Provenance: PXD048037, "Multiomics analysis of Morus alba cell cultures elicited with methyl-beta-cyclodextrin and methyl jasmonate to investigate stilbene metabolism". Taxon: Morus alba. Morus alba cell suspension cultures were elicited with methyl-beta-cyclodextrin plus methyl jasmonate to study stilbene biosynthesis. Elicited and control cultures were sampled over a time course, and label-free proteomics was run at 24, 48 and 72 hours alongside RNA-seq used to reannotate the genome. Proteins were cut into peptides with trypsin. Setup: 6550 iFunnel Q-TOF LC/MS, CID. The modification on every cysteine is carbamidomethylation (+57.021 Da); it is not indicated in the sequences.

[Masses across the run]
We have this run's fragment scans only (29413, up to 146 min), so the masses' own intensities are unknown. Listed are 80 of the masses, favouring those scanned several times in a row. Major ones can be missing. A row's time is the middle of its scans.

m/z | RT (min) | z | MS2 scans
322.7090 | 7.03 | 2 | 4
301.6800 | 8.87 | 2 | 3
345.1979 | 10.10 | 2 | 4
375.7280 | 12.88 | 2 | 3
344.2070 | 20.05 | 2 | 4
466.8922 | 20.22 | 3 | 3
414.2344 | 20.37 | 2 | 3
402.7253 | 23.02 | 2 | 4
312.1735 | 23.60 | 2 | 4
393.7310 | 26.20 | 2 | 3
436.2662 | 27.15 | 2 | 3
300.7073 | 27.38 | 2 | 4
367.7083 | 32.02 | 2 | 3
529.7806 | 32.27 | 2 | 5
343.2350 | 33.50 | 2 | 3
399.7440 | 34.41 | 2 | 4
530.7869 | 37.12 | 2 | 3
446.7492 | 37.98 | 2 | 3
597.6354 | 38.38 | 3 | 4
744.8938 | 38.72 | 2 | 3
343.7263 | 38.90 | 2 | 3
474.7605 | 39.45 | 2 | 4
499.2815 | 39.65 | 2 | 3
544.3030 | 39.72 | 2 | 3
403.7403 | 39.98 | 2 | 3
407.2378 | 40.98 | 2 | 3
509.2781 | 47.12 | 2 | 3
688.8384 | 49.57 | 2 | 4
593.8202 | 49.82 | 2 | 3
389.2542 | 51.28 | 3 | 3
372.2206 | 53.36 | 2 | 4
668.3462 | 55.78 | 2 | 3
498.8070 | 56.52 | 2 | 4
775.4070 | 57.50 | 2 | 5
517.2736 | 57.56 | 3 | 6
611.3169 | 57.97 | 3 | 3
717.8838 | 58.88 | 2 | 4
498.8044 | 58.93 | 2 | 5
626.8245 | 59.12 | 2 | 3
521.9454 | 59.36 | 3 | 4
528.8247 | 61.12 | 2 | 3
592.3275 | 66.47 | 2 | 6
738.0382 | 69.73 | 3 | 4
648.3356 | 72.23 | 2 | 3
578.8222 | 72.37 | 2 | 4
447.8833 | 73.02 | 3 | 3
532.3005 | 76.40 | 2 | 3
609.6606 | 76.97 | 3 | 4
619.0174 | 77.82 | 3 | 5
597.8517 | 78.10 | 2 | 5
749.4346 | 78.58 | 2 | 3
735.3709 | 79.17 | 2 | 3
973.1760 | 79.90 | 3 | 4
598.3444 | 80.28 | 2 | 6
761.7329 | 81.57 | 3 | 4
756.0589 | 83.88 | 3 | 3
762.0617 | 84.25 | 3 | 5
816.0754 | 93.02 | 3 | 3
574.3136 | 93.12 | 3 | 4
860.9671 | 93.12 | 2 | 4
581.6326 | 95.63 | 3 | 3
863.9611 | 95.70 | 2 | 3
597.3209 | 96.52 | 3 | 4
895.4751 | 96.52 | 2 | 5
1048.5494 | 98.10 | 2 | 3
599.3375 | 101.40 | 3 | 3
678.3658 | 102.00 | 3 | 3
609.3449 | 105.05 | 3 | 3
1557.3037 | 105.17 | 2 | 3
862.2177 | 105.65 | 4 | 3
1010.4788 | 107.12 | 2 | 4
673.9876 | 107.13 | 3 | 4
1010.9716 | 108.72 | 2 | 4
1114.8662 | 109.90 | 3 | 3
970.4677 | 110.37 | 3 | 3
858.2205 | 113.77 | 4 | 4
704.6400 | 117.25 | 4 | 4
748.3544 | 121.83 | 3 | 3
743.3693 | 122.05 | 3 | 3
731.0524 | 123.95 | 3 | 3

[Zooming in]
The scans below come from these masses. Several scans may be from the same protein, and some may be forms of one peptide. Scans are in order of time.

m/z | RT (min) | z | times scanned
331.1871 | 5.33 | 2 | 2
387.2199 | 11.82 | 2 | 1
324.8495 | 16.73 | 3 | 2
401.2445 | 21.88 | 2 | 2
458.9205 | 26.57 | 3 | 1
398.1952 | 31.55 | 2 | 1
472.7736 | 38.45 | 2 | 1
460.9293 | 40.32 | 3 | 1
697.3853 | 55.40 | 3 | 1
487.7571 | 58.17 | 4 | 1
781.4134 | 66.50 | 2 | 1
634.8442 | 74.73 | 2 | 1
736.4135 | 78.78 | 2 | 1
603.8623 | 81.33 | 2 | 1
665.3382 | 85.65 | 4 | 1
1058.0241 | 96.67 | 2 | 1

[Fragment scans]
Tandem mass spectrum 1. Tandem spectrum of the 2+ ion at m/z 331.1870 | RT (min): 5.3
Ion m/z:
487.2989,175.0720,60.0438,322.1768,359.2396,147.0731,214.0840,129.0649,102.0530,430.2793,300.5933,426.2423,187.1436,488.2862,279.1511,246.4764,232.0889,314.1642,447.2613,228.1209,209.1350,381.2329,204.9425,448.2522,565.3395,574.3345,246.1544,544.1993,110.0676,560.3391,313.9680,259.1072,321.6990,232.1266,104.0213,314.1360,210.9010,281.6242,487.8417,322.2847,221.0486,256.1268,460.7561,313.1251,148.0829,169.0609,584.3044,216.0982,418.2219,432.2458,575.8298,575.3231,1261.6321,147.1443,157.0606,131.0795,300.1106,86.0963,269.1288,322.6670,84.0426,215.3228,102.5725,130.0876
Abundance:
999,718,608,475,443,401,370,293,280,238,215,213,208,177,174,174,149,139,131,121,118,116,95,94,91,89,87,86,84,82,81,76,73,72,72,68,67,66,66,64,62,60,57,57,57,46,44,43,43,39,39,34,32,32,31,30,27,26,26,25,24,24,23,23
Explained peaks: 60.04 -> a1; 86.10 -> L/I immonium; 129.06 -> int GA; 157.06 -> b2-H2O; 175.07 -> b2; 214.08 -> b3-H2O; 216.10 -> int SGA; 232.09 -> b3; 246.15 -> y2; 279.15 -> y6-NH3 2+; 322.18 -> precursor-H2O 2+; 322.67 -> precursor-NH3 2+; 359.24 -> y3; 430.28 -> y4; 487.30 -> y5; 574.33 -> y6
What it could be:
#1 SSGAIAR (confidence 99%)
Protein: 40S ribosomal protein S19-1 (L484_021008, W9QIN8, Morus notabilis)

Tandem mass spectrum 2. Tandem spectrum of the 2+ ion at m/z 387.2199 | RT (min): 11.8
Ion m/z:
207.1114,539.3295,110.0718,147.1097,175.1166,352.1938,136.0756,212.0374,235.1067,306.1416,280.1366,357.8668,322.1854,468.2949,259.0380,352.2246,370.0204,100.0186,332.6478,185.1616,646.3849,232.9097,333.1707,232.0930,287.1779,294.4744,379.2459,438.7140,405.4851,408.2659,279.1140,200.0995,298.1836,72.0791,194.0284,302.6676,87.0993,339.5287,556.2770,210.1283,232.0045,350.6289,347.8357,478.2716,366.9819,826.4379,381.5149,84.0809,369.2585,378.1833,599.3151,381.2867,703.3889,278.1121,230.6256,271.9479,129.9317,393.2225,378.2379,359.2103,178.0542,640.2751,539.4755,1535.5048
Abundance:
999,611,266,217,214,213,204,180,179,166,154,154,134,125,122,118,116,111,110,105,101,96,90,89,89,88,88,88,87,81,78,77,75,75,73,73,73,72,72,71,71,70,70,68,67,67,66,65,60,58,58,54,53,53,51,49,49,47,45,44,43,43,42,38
Explained peaks: 84.08 -> K-NH3 immonium; 110.07 -> H immonium; 136.08 -> Y immonium; 207.11 -> a2; 235.11 -> b2; 306.14 -> b3; 322.19 -> int AHL; 379.25 -> y3-H2O; 393.22 -> int AAHL; 468.29 -> y4; 539.33 -> y5
What it could be:
#1 AYAAHLK (confidence 45%)
Protein: 40S ribosomal protein S19-1 (L484_021008, W9QIN8, Morus notabilis), if the peptide is right

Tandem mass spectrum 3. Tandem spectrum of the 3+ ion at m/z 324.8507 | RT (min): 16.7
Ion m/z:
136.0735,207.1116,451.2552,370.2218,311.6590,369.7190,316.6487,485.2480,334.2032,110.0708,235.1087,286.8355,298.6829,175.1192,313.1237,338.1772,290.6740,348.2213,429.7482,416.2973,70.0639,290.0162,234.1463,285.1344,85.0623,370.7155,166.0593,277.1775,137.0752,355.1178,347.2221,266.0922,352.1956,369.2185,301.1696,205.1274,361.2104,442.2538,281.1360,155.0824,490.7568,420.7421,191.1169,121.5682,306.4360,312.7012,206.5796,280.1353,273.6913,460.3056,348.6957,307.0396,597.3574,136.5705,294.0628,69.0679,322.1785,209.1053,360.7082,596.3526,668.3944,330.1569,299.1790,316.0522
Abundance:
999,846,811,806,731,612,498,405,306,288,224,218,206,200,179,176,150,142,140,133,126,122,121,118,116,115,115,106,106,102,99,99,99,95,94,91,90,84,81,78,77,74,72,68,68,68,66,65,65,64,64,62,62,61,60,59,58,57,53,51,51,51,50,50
Explained peaks: 110.07 -> H immonium; 136.07 -> Y immonium; 137.08 -> Y immonium M+1; 175.12 -> y1; 207.11 -> a2; 235.11 -> b2; 298.68 -> y4 2+; 301.17 -> y7 3+; 334.20 -> y5 2+; 361.21 -> y6-NH3 2+; 369.72 -> y6 2+; 451.26 -> y7 2+; 596.35 -> y4
What it could be:
#1 AYAAHLK(carb)R (confidence 30%)
Protein: 40S ribosomal protein S19-1 (L484_021008, W9QIN8, Morus notabilis), if the peptide is right

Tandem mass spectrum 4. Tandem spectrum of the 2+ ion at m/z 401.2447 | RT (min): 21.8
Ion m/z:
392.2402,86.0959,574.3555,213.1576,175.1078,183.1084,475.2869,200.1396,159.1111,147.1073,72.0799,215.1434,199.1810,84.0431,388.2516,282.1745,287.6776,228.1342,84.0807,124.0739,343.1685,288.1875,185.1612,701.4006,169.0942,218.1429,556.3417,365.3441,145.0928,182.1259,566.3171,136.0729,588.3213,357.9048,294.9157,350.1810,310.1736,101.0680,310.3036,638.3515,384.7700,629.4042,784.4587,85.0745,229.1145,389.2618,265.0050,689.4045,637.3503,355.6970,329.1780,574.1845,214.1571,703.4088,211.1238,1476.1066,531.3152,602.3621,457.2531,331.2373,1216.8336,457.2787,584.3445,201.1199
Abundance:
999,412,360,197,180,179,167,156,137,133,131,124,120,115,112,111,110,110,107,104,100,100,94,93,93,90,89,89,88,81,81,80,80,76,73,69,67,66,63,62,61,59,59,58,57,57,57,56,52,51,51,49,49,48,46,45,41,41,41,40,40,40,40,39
Explained peaks: 72.08 -> V immonium; 84.04 -> Q-NH3 immonium; 84.08 -> K-NH3 immonium; 86.10 -> L/I immonium; 200.14 -> a2; 201.12 -> y2-NH3; 228.13 -> b2; 287.68 -> y6 2+; 310.17 -> b3-NH3; 331.24 -> y3; 388.25 -> y4; 392.24 -> precursor-H2O 2+; 457.28 -> y5-H2O; 475.29 -> y5; 556.34 -> y6-H2O; 574.36 -> y6; 584.34 -> b6; 638.35 -> b7-NH3
What it could be:
#1 QVVSGLAK (confidence 98%)
Protein: Putative methionine--tRNA ligase (L484_011249, W9RLU8, Morus notabilis)

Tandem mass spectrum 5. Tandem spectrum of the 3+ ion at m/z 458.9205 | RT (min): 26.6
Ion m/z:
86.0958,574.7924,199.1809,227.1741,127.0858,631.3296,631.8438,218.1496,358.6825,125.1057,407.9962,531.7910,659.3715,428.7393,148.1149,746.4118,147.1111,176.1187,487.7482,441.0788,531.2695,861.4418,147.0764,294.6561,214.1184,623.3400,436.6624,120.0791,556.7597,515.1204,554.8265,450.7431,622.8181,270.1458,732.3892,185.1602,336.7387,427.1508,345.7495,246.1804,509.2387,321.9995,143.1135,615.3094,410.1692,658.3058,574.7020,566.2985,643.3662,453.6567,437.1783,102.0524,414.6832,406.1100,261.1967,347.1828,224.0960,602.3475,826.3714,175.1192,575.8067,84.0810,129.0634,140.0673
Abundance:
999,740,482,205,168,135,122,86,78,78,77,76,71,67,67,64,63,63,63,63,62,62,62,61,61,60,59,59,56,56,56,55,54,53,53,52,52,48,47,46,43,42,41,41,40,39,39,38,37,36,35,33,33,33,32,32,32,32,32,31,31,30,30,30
Explained peaks: 84.08 -> K-NH3 immonium; 86.10 -> L/I immonium; 147.11 -> y1; 199.18 -> a2; 218.15 -> y2; 227.17 -> b2; 531.27 -> y9 2+; 574.79 -> y10 2+; 622.82 -> y11-NH3 2+; 631.33 -> y11 2+; 643.37 -> b6; 732.39 -> y6; 861.44 -> y7
What it could be:
#1 ILSSIEQKEEAK (confidence 99%)
Protein: 14-3-3-like protein D (L484_004812, W9RKB8, Morus notabilis)

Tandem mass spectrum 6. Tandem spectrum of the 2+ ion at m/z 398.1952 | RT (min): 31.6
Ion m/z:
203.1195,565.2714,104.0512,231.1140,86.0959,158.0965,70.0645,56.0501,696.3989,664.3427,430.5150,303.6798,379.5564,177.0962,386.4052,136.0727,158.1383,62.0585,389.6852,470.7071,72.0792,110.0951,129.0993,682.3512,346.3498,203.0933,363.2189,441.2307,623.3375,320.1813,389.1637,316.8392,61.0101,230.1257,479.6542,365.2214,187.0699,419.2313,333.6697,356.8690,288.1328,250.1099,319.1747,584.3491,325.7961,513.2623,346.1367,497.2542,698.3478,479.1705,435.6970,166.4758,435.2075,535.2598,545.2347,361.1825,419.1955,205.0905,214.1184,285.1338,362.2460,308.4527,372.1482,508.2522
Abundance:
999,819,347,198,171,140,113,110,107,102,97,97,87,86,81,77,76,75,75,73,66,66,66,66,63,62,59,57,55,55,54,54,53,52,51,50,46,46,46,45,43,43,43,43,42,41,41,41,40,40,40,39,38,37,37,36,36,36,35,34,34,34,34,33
Explained peaks: 72.08 -> V immonium; 104.05 -> M immonium; 187.07 -> int GE; 203.12 -> a2; 231.11 -> b2; 288.13 -> b3; 361.18 -> y3; 389.69 -> precursor-NH3 2+; 435.21 -> b4; 508.25 -> y4; 565.27 -> y5; 664.34 -> y6
What it could be:
#1 MVGFGER (confidence 80%)
Protein: Endoglucanase (L484_015352, W9RC29, Morus notabilis), if the peptide is right

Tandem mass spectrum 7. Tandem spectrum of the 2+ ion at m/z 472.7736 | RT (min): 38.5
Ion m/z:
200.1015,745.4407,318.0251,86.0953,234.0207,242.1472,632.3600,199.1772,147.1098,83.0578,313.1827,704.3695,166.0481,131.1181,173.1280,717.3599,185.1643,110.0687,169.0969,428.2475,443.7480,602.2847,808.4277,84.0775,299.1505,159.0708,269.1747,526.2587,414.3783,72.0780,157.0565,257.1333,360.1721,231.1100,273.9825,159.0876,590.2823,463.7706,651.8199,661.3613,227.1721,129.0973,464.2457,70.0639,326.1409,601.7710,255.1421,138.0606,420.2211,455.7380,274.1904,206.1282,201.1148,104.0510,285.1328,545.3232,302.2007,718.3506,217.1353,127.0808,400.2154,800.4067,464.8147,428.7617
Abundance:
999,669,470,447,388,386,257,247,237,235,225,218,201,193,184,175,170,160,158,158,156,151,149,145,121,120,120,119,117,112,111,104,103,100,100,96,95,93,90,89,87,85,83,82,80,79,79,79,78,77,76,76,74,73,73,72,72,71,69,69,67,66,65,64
Explained peaks: 72.08 -> V immonium; 86.10 -> L/I immonium; 147.11 -> y1; 200.10 -> b2; 313.18 -> b3; 400.22 -> b4; 428.25 -> y8-H2O 2+; 463.77 -> precursor-H2O 2+; 545.32 -> y5; 632.36 -> y6; 745.44 -> y7
What it could be:
#1 AQISALVDK (confidence 85%)
Protein: Chaperone protein ClpC (L484_005194, W9R8X7, Morus notabilis)

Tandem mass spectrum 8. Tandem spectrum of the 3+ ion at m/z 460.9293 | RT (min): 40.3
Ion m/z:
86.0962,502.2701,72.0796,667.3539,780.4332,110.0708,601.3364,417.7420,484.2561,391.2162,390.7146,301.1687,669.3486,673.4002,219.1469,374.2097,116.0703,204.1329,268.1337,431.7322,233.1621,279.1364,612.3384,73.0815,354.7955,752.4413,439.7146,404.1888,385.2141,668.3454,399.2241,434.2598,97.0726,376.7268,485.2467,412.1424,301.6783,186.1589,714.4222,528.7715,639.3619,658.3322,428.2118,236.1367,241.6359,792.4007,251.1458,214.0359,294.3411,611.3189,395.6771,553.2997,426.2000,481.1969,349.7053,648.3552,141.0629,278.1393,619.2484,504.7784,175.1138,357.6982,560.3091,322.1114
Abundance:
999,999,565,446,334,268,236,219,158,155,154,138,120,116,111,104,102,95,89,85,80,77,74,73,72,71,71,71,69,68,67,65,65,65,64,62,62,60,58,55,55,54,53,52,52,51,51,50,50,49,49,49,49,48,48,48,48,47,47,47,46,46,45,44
Explained peaks: 72.08 -> V immonium; 73.08 -> V immonium M+1; 86.10 -> L/I immonium; 175.11 -> y1; 241.64 -> b4 2+; 301.17 -> y5 2+; 374.21 -> y3; 385.21 -> b3; 390.71 -> b7 2+; 391.22 -> b7 2+ M+1; 431.73 -> b8-NH3 2+; 484.26 -> y4-H2O; 485.25 -> y4-NH3; 502.27 -> y4; 553.30 -> b5; 601.34 -> y5; 667.35 -> b6; 714.42 -> y6; 780.43 -> b7
What it could be:
#1 DRLPANLVQAQR (confidence 99%)
Protein: 6-phosphogluconate dehydrogenase, decarboxylating (L484_026532, W9QZ41, Morus notabilis)

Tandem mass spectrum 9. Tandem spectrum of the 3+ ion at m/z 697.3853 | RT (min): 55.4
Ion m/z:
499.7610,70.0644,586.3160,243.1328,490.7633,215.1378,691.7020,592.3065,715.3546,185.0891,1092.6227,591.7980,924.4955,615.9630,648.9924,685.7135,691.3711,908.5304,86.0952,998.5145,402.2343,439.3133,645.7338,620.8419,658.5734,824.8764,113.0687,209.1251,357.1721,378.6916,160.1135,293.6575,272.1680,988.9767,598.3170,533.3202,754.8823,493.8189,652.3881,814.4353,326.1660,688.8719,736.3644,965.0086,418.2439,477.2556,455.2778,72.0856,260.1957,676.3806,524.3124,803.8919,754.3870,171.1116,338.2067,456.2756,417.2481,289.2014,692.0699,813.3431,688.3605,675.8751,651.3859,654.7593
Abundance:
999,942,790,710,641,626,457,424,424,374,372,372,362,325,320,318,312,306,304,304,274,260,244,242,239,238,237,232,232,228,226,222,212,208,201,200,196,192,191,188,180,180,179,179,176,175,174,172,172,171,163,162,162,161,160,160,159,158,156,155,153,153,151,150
Explained peaks: 70.06 -> P immonium; 86.10 -> L/I immonium; 185.09 -> int PS; 215.14 -> a2; 243.13 -> b2; 293.66 -> y6 2+; 338.21 -> b3-H2O; 402.23 -> y4; 455.28 -> b4; 490.76 -> y10-H2O 2+; 499.76 -> y10 2+; 586.32 -> y6; 591.80 -> y12 2+; 691.37 -> precursor-H2O 3+; 691.70 -> precursor-NH3 3+; 715.35 -> y7; 754.39 -> y15 2+; 754.88 -> y15 2+ M+1; 814.44 -> y8; 908.53 -> b8; 924.50 -> y18 2+; 998.51 -> y10; 1092.62 -> b10
What it could be:
#1 ELLVKPVEPSPSVEPSPSAK (confidence 90%)
Protein: allene-oxide cyclase (L484_008669, W9SBB1, Morus notabilis)

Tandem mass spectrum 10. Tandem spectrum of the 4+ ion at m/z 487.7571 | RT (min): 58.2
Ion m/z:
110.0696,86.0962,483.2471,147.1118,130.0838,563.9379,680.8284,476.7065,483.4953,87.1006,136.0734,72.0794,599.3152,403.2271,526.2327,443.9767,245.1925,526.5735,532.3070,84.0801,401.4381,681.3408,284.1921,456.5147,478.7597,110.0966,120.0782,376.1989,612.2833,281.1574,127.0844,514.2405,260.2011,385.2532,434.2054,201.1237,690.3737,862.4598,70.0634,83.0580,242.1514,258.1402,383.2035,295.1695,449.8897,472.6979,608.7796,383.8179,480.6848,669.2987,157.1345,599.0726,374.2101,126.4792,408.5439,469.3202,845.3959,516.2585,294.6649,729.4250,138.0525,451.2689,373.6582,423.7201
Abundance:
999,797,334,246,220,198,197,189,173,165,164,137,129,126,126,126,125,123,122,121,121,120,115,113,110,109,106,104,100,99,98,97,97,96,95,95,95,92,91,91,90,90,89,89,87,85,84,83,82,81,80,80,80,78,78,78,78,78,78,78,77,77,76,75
Explained peaks: 84.08 -> K-NH3 immonium; 86.10 -> L/I immonium; 87.10 -> L/I immonium M+1; 110.07 -> H immonium; 130.08 -> y1-NH3; 136.07 -> Y immonium; 147.11 -> y1; 201.12 -> int LS; 260.20 -> y2; 294.66 -> b5 2+; 376.20 -> b6 2+; 451.27 -> b4; 483.25 -> precursor-H2O 4+; 483.50 -> precursor-NH3 4+; 599.32 -> y10 2+; 612.28 -> b10 2+; 680.83 -> b11 2+
What it could be:
#1 HLSLHYDLEDHNTLLK (confidence 90%)
Protein: Outer envelope pore protein 37 (L484_020346, W9RFB9, Morus notabilis)

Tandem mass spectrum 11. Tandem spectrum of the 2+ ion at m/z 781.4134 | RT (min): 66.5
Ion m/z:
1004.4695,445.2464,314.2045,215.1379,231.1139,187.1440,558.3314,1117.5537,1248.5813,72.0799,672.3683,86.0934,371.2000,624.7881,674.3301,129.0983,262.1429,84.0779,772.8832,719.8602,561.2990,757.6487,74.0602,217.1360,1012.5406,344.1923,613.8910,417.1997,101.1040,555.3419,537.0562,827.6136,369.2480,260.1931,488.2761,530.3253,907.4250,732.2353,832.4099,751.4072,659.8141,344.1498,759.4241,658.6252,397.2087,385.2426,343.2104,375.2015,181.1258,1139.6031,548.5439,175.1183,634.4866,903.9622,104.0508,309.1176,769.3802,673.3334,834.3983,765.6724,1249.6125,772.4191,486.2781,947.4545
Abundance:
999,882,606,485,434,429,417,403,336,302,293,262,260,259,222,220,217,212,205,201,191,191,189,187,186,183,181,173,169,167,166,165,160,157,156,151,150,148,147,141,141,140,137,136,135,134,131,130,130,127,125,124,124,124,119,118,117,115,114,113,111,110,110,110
Explained peaks: no assignments
What it could be: no peptide assigned

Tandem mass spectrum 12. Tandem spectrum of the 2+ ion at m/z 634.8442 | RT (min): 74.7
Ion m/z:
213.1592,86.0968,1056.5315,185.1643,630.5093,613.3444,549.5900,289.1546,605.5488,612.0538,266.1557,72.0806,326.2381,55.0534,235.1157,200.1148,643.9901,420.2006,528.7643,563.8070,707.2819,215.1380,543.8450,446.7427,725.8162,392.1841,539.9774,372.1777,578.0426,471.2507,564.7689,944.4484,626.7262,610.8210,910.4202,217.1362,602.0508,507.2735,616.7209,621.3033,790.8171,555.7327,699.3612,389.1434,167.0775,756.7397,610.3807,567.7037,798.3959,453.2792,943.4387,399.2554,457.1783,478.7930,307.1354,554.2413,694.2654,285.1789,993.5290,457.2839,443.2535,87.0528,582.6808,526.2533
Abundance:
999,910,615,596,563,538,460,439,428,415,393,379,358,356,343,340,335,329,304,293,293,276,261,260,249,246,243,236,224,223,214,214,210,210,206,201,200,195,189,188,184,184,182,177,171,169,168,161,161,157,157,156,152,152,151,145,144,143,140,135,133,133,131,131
Explained peaks: no assignments
What it could be: unknown

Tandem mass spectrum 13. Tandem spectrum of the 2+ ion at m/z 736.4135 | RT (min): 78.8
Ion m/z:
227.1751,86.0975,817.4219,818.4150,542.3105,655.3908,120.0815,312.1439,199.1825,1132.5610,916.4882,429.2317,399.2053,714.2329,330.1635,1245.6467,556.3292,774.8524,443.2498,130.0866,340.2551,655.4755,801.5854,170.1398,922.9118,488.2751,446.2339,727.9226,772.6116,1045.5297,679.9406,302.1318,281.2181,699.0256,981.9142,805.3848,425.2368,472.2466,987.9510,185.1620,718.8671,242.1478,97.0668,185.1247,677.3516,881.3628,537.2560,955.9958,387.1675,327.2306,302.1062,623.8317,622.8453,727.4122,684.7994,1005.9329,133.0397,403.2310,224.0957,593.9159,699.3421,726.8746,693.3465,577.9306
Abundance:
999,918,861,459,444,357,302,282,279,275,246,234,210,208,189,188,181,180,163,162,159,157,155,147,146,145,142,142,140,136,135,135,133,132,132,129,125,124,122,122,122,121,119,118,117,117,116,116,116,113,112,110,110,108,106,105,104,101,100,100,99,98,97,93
Explained peaks: 86.10 -> L/I immonium; 199.18 -> a2; 227.18 -> b2; 330.16 -> int ISE; 340.26 -> b3; 429.23 -> int ISEV; 443.25 -> int LISE; 488.28 -> y4; 556.33 -> b5; 655.39 -> b6; 727.41 -> precursor-H2O 2+; 817.42 -> y7; 916.49 -> y8; 1045.53 -> y9; 1132.56 -> y10; 1245.65 -> y11
What it could be:
#1 ILISEVPTMAIER (confidence 99%)
Protein: DNA-directed RNA polymerases I and III subunit RPAC1 (L484_023715, W9QYH6, Morus notabilis)

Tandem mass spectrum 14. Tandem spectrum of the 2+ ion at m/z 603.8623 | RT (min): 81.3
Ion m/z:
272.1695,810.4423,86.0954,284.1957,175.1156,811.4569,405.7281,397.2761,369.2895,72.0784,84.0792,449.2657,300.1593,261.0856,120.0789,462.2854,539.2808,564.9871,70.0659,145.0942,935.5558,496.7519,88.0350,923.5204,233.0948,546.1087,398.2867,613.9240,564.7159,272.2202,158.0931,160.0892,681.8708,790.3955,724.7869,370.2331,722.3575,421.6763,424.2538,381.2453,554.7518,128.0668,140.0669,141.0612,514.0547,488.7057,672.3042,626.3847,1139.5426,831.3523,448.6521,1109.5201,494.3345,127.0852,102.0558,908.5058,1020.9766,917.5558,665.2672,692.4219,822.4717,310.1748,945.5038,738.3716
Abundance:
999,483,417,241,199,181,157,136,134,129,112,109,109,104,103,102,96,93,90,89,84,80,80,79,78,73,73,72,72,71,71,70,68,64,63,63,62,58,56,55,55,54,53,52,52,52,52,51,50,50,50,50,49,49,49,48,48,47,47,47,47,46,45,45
Explained peaks: 70.07 -> P immonium; 72.08 -> V immonium; 86.10 -> L/I immonium; 158.09 -> y1-NH3; 175.12 -> y1; 272.17 -> y2; 284.20 -> b3; 381.25 -> int GLIP; 397.28 -> b4; 405.73 -> y7 2+; 424.25 -> int PINV; 494.33 -> b5; 539.28 -> int PINVD; 810.44 -> y7; 917.56 -> b9-H2O; 923.52 -> y8; 935.56 -> b9
What it could be:
#1 LGLIPINVDPR (confidence 98%)
Protein: DNA-directed RNA polymerases I and III subunit RPAC1 (L484_023715, W9QYH6, Morus notabilis)

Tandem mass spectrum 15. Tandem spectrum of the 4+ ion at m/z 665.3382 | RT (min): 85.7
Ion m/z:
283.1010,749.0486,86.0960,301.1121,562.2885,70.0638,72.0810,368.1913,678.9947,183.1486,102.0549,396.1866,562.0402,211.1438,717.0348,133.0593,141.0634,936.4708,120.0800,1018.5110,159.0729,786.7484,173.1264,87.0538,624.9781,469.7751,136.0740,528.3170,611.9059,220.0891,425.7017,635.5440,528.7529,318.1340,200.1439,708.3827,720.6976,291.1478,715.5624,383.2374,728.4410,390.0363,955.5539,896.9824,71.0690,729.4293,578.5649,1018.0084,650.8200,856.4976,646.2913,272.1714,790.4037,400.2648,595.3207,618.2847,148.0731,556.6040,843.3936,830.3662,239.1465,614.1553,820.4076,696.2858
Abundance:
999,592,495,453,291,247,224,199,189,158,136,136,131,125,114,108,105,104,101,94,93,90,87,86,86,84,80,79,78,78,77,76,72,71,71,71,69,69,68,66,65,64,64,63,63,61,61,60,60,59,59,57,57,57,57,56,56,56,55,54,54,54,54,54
Explained peaks: 70.06 -> P immonium; 72.08 -> V immonium; 86.10 -> L/I immonium; 87.05 -> N immonium; 102.05 -> a1; 120.08 -> F immonium; 136.07 -> Y immonium; 183.15 -> int LP-CO; 211.14 -> int LP; 272.17 -> y2; 283.10 -> b3-H2O; 301.11 -> b3; 383.24 -> y3-NH3; 396.19 -> b4-H2O; 400.26 -> y3; 469.78 -> y8-NH3 2+; 528.32 -> y4; 678.99 -> y17 3+; 708.38 -> y12 2+; 728.44 -> y6; 749.05 -> y19 3+; 786.75 -> y20 3+; 843.39 -> b15-H2O 2+; 856.50 -> y7; 936.47 -> y16 2+; 955.55 -> y8; 1018.01 -> y17 2+; 1018.51 -> y17 2+ M+1
What it could be:
#1 EGNLPLYGFHDPESFVQSIQKPR (confidence 99%)
Protein: 6-phosphogluconate dehydrogenase, decarboxylating (L484_026532, W9QZ41, Morus notabilis)

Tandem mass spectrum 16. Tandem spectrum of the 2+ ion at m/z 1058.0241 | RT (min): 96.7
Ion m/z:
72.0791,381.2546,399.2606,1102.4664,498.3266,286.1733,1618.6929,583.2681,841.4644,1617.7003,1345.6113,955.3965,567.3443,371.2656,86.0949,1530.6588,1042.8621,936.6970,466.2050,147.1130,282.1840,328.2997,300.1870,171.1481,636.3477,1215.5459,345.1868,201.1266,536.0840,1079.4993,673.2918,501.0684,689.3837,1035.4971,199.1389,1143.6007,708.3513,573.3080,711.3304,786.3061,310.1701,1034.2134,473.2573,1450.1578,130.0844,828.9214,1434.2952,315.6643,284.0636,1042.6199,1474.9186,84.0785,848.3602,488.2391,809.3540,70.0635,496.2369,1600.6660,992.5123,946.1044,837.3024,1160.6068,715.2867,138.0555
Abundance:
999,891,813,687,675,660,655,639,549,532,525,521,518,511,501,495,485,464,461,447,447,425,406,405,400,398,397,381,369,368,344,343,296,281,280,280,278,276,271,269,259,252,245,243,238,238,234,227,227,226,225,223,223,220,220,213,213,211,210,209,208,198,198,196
Explained peaks: 72.08 -> V immonium; 86.09 -> L/I immonium; 130.08 -> y1-NH3; 147.11 -> y1; 171.15 -> a2; 286.17 -> b3; 310.17 -> y2; 371.27 -> a4; 381.25 -> b4-H2O; 399.26 -> b4; 496.24 -> y4; 498.33 -> b5; 567.34 -> b6-H2O; 583.27 -> y5; 711.33 -> y6; 809.35 -> y13 2+; 955.40 -> y8; 1102.47 -> y9; 1215.55 -> y10; 1530.66 -> y12; 1600.67 -> y13-NH3; 1617.70 -> y13; 1618.69 -> y13 M+1
What it could be:
#1 VVSLVSWELFDEQSDAYK (confidence 99%)
Protein: transketolase (L484_025582, W9RGS5, Morus notabilis)

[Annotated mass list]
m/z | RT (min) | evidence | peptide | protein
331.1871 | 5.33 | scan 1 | SSGAIAR | 40S ribosomal protein S19-1 (W9QIN8)
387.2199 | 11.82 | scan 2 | AYAAHLK (only a guess) | 40S ribosomal protein S19-1 (W9QIN8), if the peptide is right
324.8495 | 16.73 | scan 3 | AYAAHLK(carb)R (only a guess) | 40S ribosomal protein S19-1 (W9QIN8), if the peptide is right
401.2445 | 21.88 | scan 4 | QVVSGLAK | Putative methionine--tRNA ligase (W9RLU8)
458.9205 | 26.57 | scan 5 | ILSSIEQKEEAK | 14-3-3-like protein D (W9RKB8)
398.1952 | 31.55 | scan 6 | MVGFGER (uncertain) | Endoglucanase (W9RC29), if the peptide is right
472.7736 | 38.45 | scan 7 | AQISALVDK | Chaperone protein ClpC (W9R8X7)
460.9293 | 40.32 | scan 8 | DRLPANLVQAQR | 6-phosphogluconate dehydrogenase, decarboxylating (W9QZ41)
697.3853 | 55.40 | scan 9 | ELLVKPVEPSPSVEPSPSAK | allene-oxide cyclase (W9SBB1)
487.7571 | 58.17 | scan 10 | HLSLHYDLEDHNTLLK | Outer envelope pore protein 37 (W9RFB9)
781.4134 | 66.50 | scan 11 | unknown | -
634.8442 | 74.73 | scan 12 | unknown | -
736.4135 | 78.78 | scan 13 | ILISEVPTMAIER | DNA-directed RNA polymerases I and III subunit RPAC1 (W9QYH6)
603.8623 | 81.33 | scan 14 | LGLIPINVDPR | DNA-directed RNA polymerases I and III subunit RPAC1 (W9QYH6)
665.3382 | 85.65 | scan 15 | EGNLPLYGFHDPESFVQSIQKPR | 6-phosphogluconate dehydrogenase, decarboxylating (W9QZ41)
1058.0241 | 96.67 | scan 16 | VVSLVSWELFDEQSDAYK | transketolase (W9RGS5)

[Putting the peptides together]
- Scans 8 and 15: 2 peptides of 6-phosphogluconate dehydrogenase, decarboxylating (L484_026532, W9QZ41, Morus notabilis). These scans cover residues 50-72 and 444-455 of its 485 residues.
- Scans 13 and 14: 2 peptides of DNA-directed RNA polymerases I and III subunit RPAC1 (L484_023715, W9QYH6, Morus notabilis). These scans cover residues 135-147 and 166-176 of its 411 residues.